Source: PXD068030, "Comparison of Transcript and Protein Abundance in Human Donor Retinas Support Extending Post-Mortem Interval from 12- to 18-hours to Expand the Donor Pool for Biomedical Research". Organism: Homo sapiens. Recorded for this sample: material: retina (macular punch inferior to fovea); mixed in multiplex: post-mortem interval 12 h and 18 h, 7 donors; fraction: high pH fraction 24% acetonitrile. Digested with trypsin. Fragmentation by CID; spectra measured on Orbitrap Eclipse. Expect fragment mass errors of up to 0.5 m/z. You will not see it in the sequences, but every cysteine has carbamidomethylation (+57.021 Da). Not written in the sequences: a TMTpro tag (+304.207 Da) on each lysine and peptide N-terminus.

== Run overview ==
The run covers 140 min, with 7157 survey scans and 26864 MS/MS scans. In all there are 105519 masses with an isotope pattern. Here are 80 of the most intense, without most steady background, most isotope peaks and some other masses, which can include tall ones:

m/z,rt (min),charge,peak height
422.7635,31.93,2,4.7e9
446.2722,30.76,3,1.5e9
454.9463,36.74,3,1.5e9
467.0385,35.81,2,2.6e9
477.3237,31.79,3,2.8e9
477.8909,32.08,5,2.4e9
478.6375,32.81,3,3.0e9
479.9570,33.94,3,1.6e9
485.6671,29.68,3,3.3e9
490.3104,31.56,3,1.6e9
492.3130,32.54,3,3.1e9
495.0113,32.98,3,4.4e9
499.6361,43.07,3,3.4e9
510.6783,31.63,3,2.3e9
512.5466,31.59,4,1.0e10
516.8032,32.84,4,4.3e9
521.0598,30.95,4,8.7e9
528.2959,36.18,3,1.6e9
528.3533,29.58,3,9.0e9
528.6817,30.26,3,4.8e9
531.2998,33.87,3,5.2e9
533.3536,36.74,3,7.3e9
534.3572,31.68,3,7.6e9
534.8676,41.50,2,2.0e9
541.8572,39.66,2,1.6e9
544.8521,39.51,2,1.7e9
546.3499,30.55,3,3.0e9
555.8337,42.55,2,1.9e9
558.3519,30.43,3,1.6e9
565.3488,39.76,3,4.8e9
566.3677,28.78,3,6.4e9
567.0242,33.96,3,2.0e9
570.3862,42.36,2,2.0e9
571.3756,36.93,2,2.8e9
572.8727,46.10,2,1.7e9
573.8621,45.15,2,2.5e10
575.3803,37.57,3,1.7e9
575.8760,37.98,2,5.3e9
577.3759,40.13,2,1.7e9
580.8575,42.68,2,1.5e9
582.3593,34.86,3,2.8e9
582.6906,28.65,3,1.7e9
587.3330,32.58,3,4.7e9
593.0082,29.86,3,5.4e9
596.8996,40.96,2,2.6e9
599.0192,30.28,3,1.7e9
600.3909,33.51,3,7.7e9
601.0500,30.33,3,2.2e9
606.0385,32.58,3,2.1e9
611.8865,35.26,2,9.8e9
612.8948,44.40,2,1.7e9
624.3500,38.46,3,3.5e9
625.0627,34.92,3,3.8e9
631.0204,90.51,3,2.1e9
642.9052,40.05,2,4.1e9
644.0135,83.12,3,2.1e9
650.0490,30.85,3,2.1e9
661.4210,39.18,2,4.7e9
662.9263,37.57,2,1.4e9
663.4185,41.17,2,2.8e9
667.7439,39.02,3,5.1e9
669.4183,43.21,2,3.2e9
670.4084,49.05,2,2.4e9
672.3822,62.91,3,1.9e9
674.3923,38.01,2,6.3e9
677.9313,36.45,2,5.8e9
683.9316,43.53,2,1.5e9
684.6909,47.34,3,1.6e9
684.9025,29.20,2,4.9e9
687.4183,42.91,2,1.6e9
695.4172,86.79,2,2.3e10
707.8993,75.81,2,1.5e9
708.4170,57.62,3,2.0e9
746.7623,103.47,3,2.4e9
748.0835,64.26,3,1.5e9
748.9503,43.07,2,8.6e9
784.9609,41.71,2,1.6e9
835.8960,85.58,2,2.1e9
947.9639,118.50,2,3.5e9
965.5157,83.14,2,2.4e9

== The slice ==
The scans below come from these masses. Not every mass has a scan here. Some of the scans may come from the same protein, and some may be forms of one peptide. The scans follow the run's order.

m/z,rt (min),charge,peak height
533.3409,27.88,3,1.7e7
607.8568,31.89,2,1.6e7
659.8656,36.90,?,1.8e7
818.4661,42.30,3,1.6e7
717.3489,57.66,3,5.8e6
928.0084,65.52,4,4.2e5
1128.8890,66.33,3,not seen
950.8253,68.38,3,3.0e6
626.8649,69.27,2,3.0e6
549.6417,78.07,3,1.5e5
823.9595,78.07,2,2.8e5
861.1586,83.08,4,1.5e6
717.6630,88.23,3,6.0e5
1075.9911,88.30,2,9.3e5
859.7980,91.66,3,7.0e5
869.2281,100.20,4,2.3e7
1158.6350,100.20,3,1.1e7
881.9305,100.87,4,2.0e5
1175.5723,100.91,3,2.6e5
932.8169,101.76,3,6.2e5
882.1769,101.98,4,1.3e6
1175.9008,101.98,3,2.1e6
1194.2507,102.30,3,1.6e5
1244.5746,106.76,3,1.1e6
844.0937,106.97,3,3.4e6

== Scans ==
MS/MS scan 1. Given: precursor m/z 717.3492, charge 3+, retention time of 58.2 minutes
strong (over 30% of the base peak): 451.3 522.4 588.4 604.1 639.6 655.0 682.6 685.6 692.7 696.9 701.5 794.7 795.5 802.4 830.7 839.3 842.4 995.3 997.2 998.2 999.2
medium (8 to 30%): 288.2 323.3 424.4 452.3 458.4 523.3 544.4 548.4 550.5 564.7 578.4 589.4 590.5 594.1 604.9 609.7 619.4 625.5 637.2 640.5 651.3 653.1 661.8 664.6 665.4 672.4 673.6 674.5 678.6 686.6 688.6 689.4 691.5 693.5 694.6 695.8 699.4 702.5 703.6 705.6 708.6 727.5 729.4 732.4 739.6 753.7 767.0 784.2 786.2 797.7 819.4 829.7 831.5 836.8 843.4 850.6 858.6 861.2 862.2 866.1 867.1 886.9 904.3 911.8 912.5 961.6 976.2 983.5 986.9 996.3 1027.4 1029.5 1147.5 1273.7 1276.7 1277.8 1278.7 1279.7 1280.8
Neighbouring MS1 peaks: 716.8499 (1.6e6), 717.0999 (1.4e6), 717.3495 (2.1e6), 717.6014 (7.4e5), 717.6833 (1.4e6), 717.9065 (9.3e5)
Matches:
1. DFCDGQCDFLHK, strong, 90%
Source protein: Zinc finger protein castor homolog 1 (CASZ1, Q86V15)
Fragment annotation: y1 at 451.3 | y2 at 588.4 | y2 isotope at 589.4 | y8 2+ at 655.0 | a3 at 699.4 | y3 at 701.5 | b3 at 727.5 | y4-H2O at 830.7 | y4-H2O isotope at 831.5 | b4 at 842.4 | b4 isotope at 843.4 | b11 2+ at 850.6 | y11 2+ at 866.1 | b6 at 1027.4

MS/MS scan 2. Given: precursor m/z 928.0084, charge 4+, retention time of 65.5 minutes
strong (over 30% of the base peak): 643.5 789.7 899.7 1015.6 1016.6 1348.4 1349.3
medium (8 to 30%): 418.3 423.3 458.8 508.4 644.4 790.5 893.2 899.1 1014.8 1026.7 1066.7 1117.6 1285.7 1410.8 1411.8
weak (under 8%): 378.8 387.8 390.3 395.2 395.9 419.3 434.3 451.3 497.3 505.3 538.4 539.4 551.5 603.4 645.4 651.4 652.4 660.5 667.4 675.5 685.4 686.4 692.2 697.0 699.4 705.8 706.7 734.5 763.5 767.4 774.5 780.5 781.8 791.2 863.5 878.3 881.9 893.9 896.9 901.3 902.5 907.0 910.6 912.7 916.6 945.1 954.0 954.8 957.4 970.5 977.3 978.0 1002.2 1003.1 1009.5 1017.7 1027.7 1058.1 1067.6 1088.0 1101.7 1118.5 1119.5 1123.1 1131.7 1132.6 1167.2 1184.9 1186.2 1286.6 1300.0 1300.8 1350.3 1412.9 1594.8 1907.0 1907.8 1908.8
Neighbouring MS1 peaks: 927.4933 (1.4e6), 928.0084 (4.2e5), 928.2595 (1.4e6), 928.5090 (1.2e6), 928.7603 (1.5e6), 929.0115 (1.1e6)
Matches:
1. LPGSDVSGRLMGSPPVPGPSAALTTMQ[+0.9840]LFSK via the M+1 peak, moderate, 65%
2. LPGSDVSGRLMGSPPVPGPSAALTTMQLFSK via the M+2 peak, very weak, 25%
Either deamidation, or the instrument picked a heavier isotope.
Source protein: F-box only protein 28 (FBXO28, Q9NVF7)
Fragment annotation, assuming the first: a1 at 390.3 | b1 at 418.3 | y1-NH3 at 434.3 | y1 at 451.3 | b2-H2O at 497.3 | y2 at 538.4 | y2 isotope at 539.4 | y3-H2O at 667.4 | y3 at 685.4 | y3 isotope at 686.4 | b5 at 774.5 | y4-H2O at 780.5 | y5-NH3 at 910.6 | y19 2+ at 1117.6

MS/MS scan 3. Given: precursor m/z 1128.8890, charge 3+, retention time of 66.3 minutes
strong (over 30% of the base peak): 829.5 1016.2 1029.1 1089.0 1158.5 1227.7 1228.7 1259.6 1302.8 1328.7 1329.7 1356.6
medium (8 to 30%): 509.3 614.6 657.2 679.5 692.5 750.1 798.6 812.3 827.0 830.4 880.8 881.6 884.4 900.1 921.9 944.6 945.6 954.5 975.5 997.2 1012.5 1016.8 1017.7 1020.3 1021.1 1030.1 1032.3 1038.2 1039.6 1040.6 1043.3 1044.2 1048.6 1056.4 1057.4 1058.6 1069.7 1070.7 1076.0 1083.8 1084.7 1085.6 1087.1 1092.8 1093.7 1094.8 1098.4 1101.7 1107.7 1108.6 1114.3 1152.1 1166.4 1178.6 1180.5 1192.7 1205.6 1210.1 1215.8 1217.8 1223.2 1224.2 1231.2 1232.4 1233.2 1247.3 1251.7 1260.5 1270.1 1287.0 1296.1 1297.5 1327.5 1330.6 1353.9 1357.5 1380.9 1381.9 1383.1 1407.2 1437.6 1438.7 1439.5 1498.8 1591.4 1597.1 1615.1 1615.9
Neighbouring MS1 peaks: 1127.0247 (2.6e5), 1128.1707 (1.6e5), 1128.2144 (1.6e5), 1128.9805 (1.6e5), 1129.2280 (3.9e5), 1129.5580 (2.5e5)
Matches:
1. GFP[+15.9949]GPP[+15.9949]GPDGLP[+15.9949]GSM[+15.9949]GPP[+15.9949]GTPSVDHGFLVTR, moderate, 65%
2. GFP[+15.9949]GP[+15.9949]PGPDGLP[+15.9949]GSM[+15.9949]GPP[+15.9949]GTPSVDHGFLVTR, very weak, 5%
3. another sequence or form, very weak, 30%
Localization is not certain.
Source protein: Collagen alpha-1(IV) chain (COL4A1, P02462), if the peptide is right
Fragment annotation, assuming the first: b2 at 509.3 | y11 2+ at 614.6 | b4 at 679.5 | y6 at 692.5 | y14 2+ or b13 2+ at 750.1 | y15 2+ at 798.6 | y16 2+ at 827.0 | y7 at 829.5 | y7 isotope at 830.4 | y20 2+ or b19 2+ at 1029.1 | y22 2+ at 1114.3 | b9 at 1158.5 | y11 at 1227.7 | y11 isotope at 1228.7 | y12 or b11 at 1328.7 | y27 2+ at 1353.9 | y29 2+ at 1438.7 | y14 or b13 at 1498.8

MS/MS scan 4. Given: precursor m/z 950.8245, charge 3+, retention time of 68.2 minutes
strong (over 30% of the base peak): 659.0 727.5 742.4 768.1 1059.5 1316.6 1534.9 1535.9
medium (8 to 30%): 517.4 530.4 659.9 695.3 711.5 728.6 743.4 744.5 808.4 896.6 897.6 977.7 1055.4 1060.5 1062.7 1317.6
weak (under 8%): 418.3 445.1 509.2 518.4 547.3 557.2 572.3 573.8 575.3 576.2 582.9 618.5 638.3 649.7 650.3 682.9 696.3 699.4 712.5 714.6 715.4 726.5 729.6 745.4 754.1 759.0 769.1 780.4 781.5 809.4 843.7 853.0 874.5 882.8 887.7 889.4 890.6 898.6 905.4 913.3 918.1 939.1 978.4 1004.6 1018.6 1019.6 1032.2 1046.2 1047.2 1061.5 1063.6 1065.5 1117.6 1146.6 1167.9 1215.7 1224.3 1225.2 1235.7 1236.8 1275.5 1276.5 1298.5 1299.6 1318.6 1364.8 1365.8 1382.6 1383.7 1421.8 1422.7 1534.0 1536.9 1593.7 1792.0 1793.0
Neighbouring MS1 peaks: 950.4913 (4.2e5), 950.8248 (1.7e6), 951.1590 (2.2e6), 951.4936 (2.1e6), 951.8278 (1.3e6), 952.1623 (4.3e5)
Matches:
1. IVPLP[+15.9949]GPP[+15.9949]GAEGLP[+15.9949]GSP[+15.9949]GFP[+15.9949]GPQGDR, moderate, 65%
2. another sequence or form, very weak, 35%
Source protein: Collagen alpha-1(IV) chain (COL4A1, P02462), if the peptide is right
Fragment annotation: b1 at 418.3 | b2 at 517.4 | b2 isotope at 518.4 | y10 2+ at 530.4 | y5 at 572.3 | y13 2+ at 659.0 | b12 2+ at 711.5 | y14 2+ at 715.4 | b4 at 727.5 | b4 isotope at 728.6 | y7 at 742.4 | y7 isotope at 743.4 | b13 2+ at 768.1 | y16 2+ at 808.4 | y8 at 889.4 | y8 isotope at 890.6 | b16 2+ at 896.6 | b6 at 897.6 | b6 isotope at 898.6 | y20 2+ at 977.7 | b19 2+ at 1055.4 | y10 at 1059.5 | y10 isotope at 1060.5 | y22 2+ at 1062.7 | y11 at 1146.6 | b10 at 1235.7 | b10 isotope at 1236.8 | y13 at 1316.6 | y13 isotope at 1317.6 | b11 at 1364.8 | b11 isotope at 1365.8 | b12 at 1421.8 | b12 isotope at 1422.7 | b13 at 1534.9 | b13 isotope at 1535.9 | b16 at 1792.0 | b16 isotope at 1793.0

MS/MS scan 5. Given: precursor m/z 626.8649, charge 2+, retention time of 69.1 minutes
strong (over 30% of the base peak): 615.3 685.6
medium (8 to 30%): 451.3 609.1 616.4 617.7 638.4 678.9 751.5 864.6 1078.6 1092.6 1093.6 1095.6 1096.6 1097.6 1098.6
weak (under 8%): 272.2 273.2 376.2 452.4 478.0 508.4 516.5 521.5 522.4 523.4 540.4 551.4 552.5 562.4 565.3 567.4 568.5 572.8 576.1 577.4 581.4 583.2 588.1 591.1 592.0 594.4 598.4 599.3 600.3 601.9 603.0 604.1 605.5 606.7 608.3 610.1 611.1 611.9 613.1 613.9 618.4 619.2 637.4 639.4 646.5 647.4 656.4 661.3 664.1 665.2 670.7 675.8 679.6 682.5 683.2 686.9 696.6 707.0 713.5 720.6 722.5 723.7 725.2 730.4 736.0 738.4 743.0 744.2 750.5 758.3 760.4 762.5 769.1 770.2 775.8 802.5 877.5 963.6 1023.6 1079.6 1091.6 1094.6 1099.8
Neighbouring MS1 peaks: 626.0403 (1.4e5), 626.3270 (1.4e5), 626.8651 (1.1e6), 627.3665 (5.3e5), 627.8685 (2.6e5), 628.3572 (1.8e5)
Matches: no confident match

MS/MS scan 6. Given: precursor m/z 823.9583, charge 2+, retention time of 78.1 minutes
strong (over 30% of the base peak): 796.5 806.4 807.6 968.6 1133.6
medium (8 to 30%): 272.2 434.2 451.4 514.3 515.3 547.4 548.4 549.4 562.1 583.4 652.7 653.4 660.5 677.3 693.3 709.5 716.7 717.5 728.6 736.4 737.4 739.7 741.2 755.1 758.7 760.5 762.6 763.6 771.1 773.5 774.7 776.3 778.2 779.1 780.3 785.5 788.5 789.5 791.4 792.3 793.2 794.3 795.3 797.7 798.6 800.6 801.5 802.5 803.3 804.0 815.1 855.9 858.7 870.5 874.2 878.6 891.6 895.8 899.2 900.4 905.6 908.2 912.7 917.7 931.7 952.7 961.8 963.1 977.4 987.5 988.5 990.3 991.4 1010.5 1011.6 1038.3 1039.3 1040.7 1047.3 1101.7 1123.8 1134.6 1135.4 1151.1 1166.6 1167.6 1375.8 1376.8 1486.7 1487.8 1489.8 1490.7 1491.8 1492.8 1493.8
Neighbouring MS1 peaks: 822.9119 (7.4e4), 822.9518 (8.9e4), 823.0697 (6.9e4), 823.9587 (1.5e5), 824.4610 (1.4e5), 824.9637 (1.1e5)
Matches:
1. EIIGGMLDIEPR, strong, 90%
Source protein: CWF19-like protein 2 (CWF19L2, Q2TBE0)
Fragment annotation: y2 at 272.2 | b1 at 434.2 | y4 at 514.3 | y4 isotope at 515.3 | b2 at 547.4 | b3 at 660.5 | b4 at 717.5 | b5 at 774.7 | prec-H2O 2+ at 815.1 | b6 at 905.6 | y9 at 987.5 | b8 at 1133.6 | b8 isotope at 1134.6 | b10 at 1375.8

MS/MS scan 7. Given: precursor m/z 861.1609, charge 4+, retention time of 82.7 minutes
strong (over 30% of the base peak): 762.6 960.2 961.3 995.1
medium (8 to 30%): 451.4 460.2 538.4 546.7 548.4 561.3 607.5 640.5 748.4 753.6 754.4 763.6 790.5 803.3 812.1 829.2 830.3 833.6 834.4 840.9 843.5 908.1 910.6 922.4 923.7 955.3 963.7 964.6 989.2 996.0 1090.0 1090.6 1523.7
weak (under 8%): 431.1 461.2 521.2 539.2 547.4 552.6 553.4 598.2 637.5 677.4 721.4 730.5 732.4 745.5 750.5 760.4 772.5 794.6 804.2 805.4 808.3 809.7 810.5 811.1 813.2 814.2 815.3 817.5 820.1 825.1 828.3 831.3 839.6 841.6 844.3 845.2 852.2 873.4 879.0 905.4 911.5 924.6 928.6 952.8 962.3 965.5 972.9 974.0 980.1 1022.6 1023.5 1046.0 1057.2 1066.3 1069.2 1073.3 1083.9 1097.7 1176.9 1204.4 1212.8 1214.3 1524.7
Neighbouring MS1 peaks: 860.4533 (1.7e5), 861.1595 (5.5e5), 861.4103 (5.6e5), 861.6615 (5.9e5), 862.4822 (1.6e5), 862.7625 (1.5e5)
Matches:
1. RPDHPDFDASTLYVPEDFLNSCTPGMR, very strong, 99%
Source protein: DNA mismatch repair protein Msh6 (MSH6, P52701)
Fragment annotation: y4 at 460.2 | y5 at 561.3 | b13 3+ at 607.5 | b14 3+ or y11-H2O 2+ at 640.5 | y6 at 721.4 | y13-H2O 2+ at 753.6 | y13 2+ at 762.6 | y7-H2O at 790.5 | y7 at 808.3 | b4 at 810.5 | y14 2+ at 812.1 | b12 2+ at 829.2 | b19 3+ at 840.9 | b21 3+ at 908.1 | b13 2+ at 910.6 | y8 at 922.4 | b14 2+ at 960.2 | b23 3+ at 995.1 | b6 at 1022.6 | b6 isotope at 1023.5 | b26 3+ at 1090.0 | y13 at 1523.7 | y13 isotope at 1524.7

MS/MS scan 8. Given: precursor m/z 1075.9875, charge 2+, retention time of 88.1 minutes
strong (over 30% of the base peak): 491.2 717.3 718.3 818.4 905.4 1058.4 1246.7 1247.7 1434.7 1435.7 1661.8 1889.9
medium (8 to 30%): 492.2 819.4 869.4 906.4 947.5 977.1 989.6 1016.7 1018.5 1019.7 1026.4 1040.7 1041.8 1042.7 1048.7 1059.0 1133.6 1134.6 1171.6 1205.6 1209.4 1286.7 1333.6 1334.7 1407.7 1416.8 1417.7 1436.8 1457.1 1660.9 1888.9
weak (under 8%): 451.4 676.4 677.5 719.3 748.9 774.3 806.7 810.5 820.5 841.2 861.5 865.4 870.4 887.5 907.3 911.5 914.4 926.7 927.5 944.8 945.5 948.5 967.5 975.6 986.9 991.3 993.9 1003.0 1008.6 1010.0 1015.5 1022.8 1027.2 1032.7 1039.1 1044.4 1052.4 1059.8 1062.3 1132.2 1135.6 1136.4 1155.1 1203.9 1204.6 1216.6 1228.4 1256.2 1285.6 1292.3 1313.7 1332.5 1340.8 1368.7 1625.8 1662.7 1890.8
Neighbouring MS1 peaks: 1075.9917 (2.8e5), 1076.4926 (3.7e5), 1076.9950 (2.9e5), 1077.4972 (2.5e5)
Matches:
1. NDYSYWLSTPEPMPM[+15.9949], strong, 95%
Source protein: Collagen alpha-1(IV) chain (COL4A1, P02462) (or a close relative)
Fragment annotation: y4 at 491.2 | y4 isotope at 492.2 | y6 at 717.3 | y6 isotope at 718.3 | y7 at 818.4 | y7 isotope at 819.4 | y8-H2O at 887.5 | y8 at 905.4 | y8 isotope at 906.4 | b5 at 947.5 | b5 isotope at 948.5 | y9 at 1018.5 | b6 at 1133.6 | b6 isotope at 1134.6 | y10 at 1204.6 | b7 at 1246.7 | b7 isotope at 1247.7 | b8 at 1333.6 | b8 isotope at 1334.7 | b9-H2O at 1416.8 | b9-NH3 at 1417.7 | b9 at 1434.7 | b9 isotope at 1435.7 | b11 at 1660.9 | b11 isotope at 1661.8 | b13 at 1888.9 | b13 isotope at 1889.9

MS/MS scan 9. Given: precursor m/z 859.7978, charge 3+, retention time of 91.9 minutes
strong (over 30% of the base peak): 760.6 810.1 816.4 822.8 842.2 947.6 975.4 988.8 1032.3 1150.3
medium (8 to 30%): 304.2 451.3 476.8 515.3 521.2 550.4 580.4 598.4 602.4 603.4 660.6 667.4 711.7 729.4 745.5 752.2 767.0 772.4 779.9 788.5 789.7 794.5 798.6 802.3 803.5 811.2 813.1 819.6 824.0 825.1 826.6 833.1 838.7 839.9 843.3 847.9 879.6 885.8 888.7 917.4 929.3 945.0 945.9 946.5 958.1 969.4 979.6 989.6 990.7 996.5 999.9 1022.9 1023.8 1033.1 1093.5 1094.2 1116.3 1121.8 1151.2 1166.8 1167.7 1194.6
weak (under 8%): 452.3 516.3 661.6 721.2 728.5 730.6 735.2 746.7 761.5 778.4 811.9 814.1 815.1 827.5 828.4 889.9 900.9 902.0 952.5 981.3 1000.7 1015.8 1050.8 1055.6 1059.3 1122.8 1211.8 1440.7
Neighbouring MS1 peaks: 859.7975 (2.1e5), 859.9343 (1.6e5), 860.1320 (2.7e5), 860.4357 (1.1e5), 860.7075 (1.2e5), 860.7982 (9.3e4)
Matches: no confident match

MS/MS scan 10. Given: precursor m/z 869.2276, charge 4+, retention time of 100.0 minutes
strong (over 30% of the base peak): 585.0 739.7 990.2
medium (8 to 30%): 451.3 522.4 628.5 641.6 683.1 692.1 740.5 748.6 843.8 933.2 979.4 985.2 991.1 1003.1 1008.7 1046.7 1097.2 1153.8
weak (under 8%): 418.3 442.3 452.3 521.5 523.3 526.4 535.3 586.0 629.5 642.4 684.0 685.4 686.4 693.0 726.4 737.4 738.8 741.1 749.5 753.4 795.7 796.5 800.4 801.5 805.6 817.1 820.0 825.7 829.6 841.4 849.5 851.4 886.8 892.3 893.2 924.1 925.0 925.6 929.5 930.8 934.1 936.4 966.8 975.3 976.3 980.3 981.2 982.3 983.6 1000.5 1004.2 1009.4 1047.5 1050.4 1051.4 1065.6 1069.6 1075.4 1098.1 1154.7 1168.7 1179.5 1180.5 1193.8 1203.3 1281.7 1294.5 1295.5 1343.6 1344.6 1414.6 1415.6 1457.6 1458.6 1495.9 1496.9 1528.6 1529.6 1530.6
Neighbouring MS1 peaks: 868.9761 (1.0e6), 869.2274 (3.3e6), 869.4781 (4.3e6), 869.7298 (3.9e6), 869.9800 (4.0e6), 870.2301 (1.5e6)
Matches:
1. LPIPESQVITINPELPVEEAAEDYAK, very strong, 99%
Source protein: 6-phosphogluconolactonase (PGLS, O95336)
Fragment annotation: b1 at 418.3 | y1 at 451.3 | y1 isotope at 452.3 | y2 at 522.4 | y2 isotope at 523.3 | b8 2+ at 585.0 | b3 at 628.5 | b3 isotope at 629.5 | b9 2+ at 641.6 | y3 at 685.4 | y3 isotope at 686.4 | b10 2+ at 692.1 | b11-H2O 2+ at 739.7 | b11 2+ at 748.6 | y4 at 800.4 | y4 isotope at 801.5 | y5 at 929.5 | y14 2+ at 933.2 | y15 2+ at 990.2 | y16 2+ at 1046.7 | b7 at 1069.6 | y17 2+ at 1097.2 | y18 2+ at 1153.8 | b8 at 1168.7 | b9 at 1281.7 | b11 at 1495.9 | b11 isotope at 1496.9

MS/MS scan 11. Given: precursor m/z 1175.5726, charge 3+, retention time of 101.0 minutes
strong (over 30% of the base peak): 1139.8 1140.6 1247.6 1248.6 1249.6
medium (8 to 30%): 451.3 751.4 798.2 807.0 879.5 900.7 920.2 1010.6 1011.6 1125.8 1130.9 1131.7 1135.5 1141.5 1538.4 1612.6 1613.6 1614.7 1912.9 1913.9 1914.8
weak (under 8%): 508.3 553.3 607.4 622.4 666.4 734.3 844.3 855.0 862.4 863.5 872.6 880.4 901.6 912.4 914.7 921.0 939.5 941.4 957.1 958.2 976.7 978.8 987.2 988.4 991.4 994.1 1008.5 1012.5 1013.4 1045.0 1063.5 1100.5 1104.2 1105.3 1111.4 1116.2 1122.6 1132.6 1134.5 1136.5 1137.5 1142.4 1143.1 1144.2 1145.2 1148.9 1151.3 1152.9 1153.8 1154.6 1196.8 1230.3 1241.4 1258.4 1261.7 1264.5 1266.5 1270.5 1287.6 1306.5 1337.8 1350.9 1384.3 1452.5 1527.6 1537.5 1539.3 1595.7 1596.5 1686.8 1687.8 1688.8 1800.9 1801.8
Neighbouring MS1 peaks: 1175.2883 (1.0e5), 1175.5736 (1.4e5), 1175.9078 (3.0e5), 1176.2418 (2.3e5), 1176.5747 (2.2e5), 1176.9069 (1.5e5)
Matches:
1. TFFGDDFIPNDILIGCEEEEQENGK, very strong, 99%
Source protein: DNA mismatch repair protein Msh6 (MSH6, P52701)
Fragment annotation: y1 at 451.3 | y2 at 508.3 | b2 at 553.3 | y3 at 622.4 | y4 at 751.4 | y11 2+ at 807.0 | y5-NH3 at 862.4 | y12 2+ at 863.5 | y5 at 879.5 | y5 isotope at 880.4 | b13 2+ at 900.7 | y13 2+ at 920.2 | y6-NH3 at 991.4 | y6 at 1008.5 | b7 at 1134.5 | y7 at 1137.5 | y17 2+ at 1139.8 | b8 at 1247.6 | b8 isotope at 1248.6 | y8 at 1266.5 | y11 at 1612.6 | y11 isotope at 1613.6 | b12 at 1686.8 | b12 isotope at 1687.8 | b14 at 1912.9

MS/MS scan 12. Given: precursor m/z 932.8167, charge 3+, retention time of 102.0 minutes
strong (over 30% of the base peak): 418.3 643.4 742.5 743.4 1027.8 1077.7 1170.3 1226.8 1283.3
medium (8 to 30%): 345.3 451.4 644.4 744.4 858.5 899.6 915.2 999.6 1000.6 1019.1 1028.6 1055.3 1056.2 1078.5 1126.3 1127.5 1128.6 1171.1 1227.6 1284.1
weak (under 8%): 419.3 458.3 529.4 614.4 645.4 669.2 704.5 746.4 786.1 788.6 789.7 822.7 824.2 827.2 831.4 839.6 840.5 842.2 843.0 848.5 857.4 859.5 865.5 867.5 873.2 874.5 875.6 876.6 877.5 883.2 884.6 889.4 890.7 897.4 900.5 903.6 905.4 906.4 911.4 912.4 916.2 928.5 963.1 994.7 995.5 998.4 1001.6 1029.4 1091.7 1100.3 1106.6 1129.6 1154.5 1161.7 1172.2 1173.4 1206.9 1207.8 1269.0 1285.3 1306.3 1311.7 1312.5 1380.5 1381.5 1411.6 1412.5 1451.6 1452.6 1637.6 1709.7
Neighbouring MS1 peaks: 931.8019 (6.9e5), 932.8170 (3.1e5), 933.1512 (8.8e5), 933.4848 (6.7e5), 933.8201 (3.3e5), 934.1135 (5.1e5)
Matches:
1. LPEVPPSEEEEQEAWVNALLGR, very strong, 99%
Source protein: Testis-expressed protein 2 (TEX2, Q8IWB9)
Fragment annotation: y3 at 345.3 | b1 at 418.3 | b1 isotope at 419.3 | y4 at 458.3 | y5 at 529.4 | y6 at 643.4 | y7 at 742.5 | b4 at 743.4 | b4 isotope at 744.4 | b13 2+ at 899.6 | y8 at 928.5 | y9 at 999.6 | y9 isotope at 1000.6 | b15-H2O 2+ or y18-NH3 2+ at 1019.1 | y18 2+ at 1027.8 | b16 2+ at 1077.7 | y10 at 1128.6 | y10 isotope at 1129.6 | b18 2+ at 1170.3 | b19 2+ at 1226.8 | b20 2+ at 1283.3 | b21 2+ at 1311.7

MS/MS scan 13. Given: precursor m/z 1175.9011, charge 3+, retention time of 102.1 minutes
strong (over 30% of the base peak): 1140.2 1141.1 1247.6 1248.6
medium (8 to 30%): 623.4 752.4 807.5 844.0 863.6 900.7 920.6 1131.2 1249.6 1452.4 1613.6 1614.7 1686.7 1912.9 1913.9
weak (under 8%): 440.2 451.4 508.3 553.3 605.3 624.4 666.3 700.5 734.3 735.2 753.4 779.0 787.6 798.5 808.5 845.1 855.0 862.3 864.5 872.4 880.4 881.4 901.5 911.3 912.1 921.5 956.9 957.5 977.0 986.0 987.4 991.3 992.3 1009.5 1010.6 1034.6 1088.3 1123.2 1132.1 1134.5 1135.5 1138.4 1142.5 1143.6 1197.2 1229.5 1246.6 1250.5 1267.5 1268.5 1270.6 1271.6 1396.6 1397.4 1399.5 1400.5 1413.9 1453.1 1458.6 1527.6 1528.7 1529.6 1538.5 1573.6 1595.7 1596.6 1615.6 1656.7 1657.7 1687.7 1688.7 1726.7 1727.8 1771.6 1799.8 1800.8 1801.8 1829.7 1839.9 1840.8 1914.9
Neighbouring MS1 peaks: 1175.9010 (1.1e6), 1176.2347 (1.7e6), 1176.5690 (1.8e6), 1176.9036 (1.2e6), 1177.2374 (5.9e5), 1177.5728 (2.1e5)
Compared with scan 11, this peptide measures about 0.99 Da heavier. The peaks in common include that scan's b12, b13 2+, b14, y1, y2, y12 2+, y13 2+ and y17 2+.
Matches:
1. TFFGDDFIPNDILIGCEEEEQEN[+0.9840]GK, very strong, 98%
Source protein: DNA mismatch repair protein Msh6 (MSH6, P52701)
Fragment annotation: y1 at 451.4 | y2 at 508.3 | b2 at 553.3 | y3-H2O at 605.3 | y3 at 623.4 | y3 isotope at 624.4 | y4-H2O at 734.3 | y4-H2O isotope at 735.2 | y4 at 752.4 | y4 isotope at 753.4 | y11 2+ at 807.5 | b12 2+ at 844.0 | y5-H2O at 862.3 | y12 2+ at 863.6 | b5 at 872.4 | y5 at 880.4 | y5 isotope at 881.4 | b13 2+ at 900.7 | y13 2+ at 920.6 | b6 at 987.4 | y6 at 1009.5 | y6 isotope at 1010.6 | y17-H2O 2+ at 1131.2 | b7 at 1134.5 | b7 isotope at 1135.5 | y7 at 1138.4 | y17 2+ at 1140.2 | b8 at 1247.6 | b8 isotope at 1248.6 | y8 at 1267.5 | y8 isotope at 1268.5 | y9 at 1396.6 | y9 isotope at 1397.4 | b22 2+ at 1452.4 | b10 at 1458.6 | y11-H2O at 1595.7 | y11 at 1613.6 | y11 isotope at 1614.7 | b12 at 1686.7 | b12 isotope at 1687.7 | y12 at 1726.7 | y12 isotope at 1727.8 | b13 at 1799.8 | b13 isotope at 1800.8 | y13 at 1839.9 | y13 isotope at 1840.8 | b14 at 1912.9 | b14 isotope at 1913.9

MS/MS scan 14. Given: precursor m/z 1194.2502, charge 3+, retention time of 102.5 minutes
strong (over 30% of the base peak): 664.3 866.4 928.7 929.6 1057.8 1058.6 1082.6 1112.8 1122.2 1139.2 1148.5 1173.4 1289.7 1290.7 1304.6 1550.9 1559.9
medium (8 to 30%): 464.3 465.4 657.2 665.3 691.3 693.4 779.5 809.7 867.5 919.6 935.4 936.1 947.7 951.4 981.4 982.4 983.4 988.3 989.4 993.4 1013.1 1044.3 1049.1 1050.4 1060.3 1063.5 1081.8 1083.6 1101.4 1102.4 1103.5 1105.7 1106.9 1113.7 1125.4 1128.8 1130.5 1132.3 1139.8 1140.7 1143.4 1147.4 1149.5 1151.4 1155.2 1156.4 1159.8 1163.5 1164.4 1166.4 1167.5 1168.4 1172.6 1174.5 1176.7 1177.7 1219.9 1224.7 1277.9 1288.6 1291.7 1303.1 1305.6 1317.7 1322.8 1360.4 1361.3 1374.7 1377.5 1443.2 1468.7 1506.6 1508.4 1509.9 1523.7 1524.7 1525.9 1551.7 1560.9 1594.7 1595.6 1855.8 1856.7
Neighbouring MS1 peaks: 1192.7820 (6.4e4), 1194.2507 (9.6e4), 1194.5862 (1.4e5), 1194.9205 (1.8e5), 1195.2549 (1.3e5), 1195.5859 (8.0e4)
Matches:
1. CLIDQELLSM[+15.9949]ANFEEYIPLDSDTVSTTR, very strong, 99%
Source protein: DNA mismatch repair protein Msh6 (MSH6, P52701)
Fragment annotation: y4 at 464.3 | y6 at 664.3 | y6 isotope at 665.3 | b3 at 691.3 | y7 at 779.5 | y8 at 866.4 | y8 isotope at 867.5 | y9 at 981.4 | y9 isotope at 982.4 | b15 2+ at 1057.8 | b6 at 1063.5 | y19 2+ at 1103.5 | b16 2+ at 1139.2 | b7 at 1176.7 | b7 isotope at 1177.7 | b8 at 1289.7 | b8 isotope at 1290.7 | y12 at 1304.6 | y12 isotope at 1305.6 | b23 2+ at 1509.9 | b10 at 1523.7

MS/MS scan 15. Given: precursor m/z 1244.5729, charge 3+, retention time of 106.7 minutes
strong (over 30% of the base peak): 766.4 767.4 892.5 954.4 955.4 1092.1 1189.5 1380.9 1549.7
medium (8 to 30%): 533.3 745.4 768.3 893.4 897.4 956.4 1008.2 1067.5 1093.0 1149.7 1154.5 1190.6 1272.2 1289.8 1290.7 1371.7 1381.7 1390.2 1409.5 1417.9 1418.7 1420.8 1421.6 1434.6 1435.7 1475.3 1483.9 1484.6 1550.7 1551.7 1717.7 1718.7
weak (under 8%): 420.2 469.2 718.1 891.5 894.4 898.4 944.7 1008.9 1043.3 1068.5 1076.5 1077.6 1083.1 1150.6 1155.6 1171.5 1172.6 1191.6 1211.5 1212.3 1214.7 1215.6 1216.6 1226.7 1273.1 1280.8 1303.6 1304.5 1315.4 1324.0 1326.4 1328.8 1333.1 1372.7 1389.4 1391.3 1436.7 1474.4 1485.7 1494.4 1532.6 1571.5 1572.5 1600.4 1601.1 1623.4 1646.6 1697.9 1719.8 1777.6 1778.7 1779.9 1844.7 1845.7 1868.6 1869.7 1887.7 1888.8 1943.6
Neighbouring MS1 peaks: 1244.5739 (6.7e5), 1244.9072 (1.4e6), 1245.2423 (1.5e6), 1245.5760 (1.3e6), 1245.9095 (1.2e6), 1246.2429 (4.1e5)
Matches:
1. DLPDFPSINMDPAGLDDEDDTSIGMPSLMYR, very strong, 99%
Source protein: Reticulophagy regulator 3 (RETREG3, Q86VR2)
Fragment annotation: b1 at 420.2 | y3 at 469.2 | b2 at 533.3 | b4 at 745.4 | y6 at 766.4 | y6 isotope at 767.4 | b5 at 892.5 | b5 isotope at 893.4 | y7 at 897.4 | y7 isotope at 898.4 | b15 2+ at 944.7 | y8 at 954.4 | y8 isotope at 955.4 | y18 2+ at 1008.2 | y9 at 1067.5 | y9 isotope at 1068.5 | b7 at 1076.5 | b7 isotope at 1077.6 | y20 2+ at 1092.1 | y21 2+ at 1149.7 | y10 at 1154.5 | y10 isotope at 1155.6 | b8-H2O at 1171.5 | b8-H2O isotope at 1172.6 | b8 at 1189.5 | b8 isotope at 1190.6 | y23 2+ at 1272.2 | b21 2+ at 1289.8 | b9 at 1303.6 | b9 isotope at 1304.5 | b22-H2O 2+ at 1324.0 | y24 2+ at 1328.8 | b22 2+ at 1333.1 | b23-H2O 2+ at 1380.9 | y26 2+ at 1420.8 | b10 at 1434.6 | b10 isotope at 1435.7 | b25 2+ at 1483.9 | b11 at 1549.7 | b11 isotope at 1550.7 | y29 2+ at 1600.4 | b29 2+ at 1697.9 | b13 at 1717.7 | b13 isotope at 1718.7 | y16 at 1844.7 | y16 isotope at 1845.7

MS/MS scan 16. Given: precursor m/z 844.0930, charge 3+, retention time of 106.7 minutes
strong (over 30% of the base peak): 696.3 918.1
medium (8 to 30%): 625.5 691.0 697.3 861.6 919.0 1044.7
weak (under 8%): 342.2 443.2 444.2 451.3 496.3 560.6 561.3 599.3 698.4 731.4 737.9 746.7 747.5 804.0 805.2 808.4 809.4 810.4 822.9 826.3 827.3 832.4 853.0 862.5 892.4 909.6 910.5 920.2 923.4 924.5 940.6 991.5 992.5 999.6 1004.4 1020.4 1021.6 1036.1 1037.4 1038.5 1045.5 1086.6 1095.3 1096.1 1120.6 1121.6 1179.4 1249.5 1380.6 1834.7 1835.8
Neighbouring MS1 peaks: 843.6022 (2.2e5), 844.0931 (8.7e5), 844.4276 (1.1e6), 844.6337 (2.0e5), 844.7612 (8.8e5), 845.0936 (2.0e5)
Matches:
1. ETIEDVEEMLNNLPGVTSVH, very strong, 99%
Source protein: 26S proteasome non-ATPase regulatory subunit 13 (PSMD13, Q9UNM6)
Fragment annotation: y3 at 342.2 | y4 at 443.2 | y4 isotope at 444.2 | y6 at 599.3 | b8 2+ at 625.5 | b9 2+ at 691.0 | y7 at 696.3 | y7 isotope at 697.3 | b10 2+ at 747.5 | y8 at 809.4 | y8 isotope at 810.4 | b12 2+ at 861.6 | b5 at 892.4 | b13 2+ at 918.1 | y9 at 923.4 | y9 isotope at 924.5 | b6 at 991.5 | b6 isotope at 992.5 | y10 at 1037.4 | y10 isotope at 1038.5 | b16 2+ at 1044.7 | b17 2+ at 1095.3 | b7 at 1120.6 | b7 isotope at 1121.6 | b9 at 1380.6 | b13 at 1834.7 | b13 isotope at 1835.8

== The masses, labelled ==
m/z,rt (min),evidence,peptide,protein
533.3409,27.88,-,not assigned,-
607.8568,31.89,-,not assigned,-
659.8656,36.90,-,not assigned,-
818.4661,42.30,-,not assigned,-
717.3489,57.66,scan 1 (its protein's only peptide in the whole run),DFCDGQCDFLHK,CASZ1 (rests on one peptide)
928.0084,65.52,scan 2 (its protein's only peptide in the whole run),LPGSDVSGRLMGSPPVPGPSAALTTMQ[+0.9840]LFSK via the M+1 peak (uncertain),FBXO28 (rests on one peptide)
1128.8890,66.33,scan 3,GFP[+15.9949]GPP[+15.9949]GPDGLP[+15.9949]GSM[+15.9949]GPP[+15.9949]GTPSVDHGFLVTR (uncertain),"COL4A1, if the peptide is right"
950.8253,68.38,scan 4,IVPLP[+15.9949]GPP[+15.9949]GAEGLP[+15.9949]GSP[+15.9949]GFP[+15.9949]GPQGDR (uncertain),"COL4A1, if the peptide is right"
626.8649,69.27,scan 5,not assigned,-
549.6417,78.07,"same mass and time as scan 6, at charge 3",EIIGGMLDIEPR,CWF19L2
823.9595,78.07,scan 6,EIIGGMLDIEPR,CWF19L2
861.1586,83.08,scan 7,RPDHPDFDASTLYVPEDFLNSCTPGMR,MSH6
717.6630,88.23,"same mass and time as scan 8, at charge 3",NDYSYWLSTPEPMPM[+15.9949],COL4A1 (or a close relative)
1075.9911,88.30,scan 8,NDYSYWLSTPEPMPM[+15.9949],COL4A1 (or a close relative)
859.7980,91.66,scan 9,not assigned,-
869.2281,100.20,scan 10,LPIPESQVITINPELPVEEAAEDYAK,PGLS
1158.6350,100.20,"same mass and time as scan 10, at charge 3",LPIPESQVITINPELPVEEAAEDYAK,PGLS
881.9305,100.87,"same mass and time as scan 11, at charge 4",TFFGDDFIPNDILIGCEEEEQENGK,MSH6
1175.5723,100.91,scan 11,TFFGDDFIPNDILIGCEEEEQENGK,MSH6
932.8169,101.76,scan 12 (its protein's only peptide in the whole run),LPEVPPSEEEEQEAWVNALLGR,TEX2 (rests on one peptide)
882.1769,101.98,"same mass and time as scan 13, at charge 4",TFFGDDFIPNDILIGCEEEEQEN[+0.9840]GK,MSH6
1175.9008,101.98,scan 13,TFFGDDFIPNDILIGCEEEEQEN[+0.9840]GK,MSH6
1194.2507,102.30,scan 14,CLIDQELLSM[+15.9949]ANFEEYIPLDSDTVSTTR,MSH6
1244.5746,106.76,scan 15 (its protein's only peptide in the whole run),DLPDFPSINMDPAGLDDEDDTSIGMPSLMYR,RETREG3 (rests on one peptide)
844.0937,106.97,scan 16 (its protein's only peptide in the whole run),ETIEDVEEMLNNLPGVTSVH,PSMD13 (rests on one peptide)

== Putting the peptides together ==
- Scans 7, 11, 13 and 14: 3 peptides of DNA mismatch repair protein Msh6 (MSH6, P52701). These scans cover residues 385-411, 694-721 and 1102-1126 of its 1360 residues.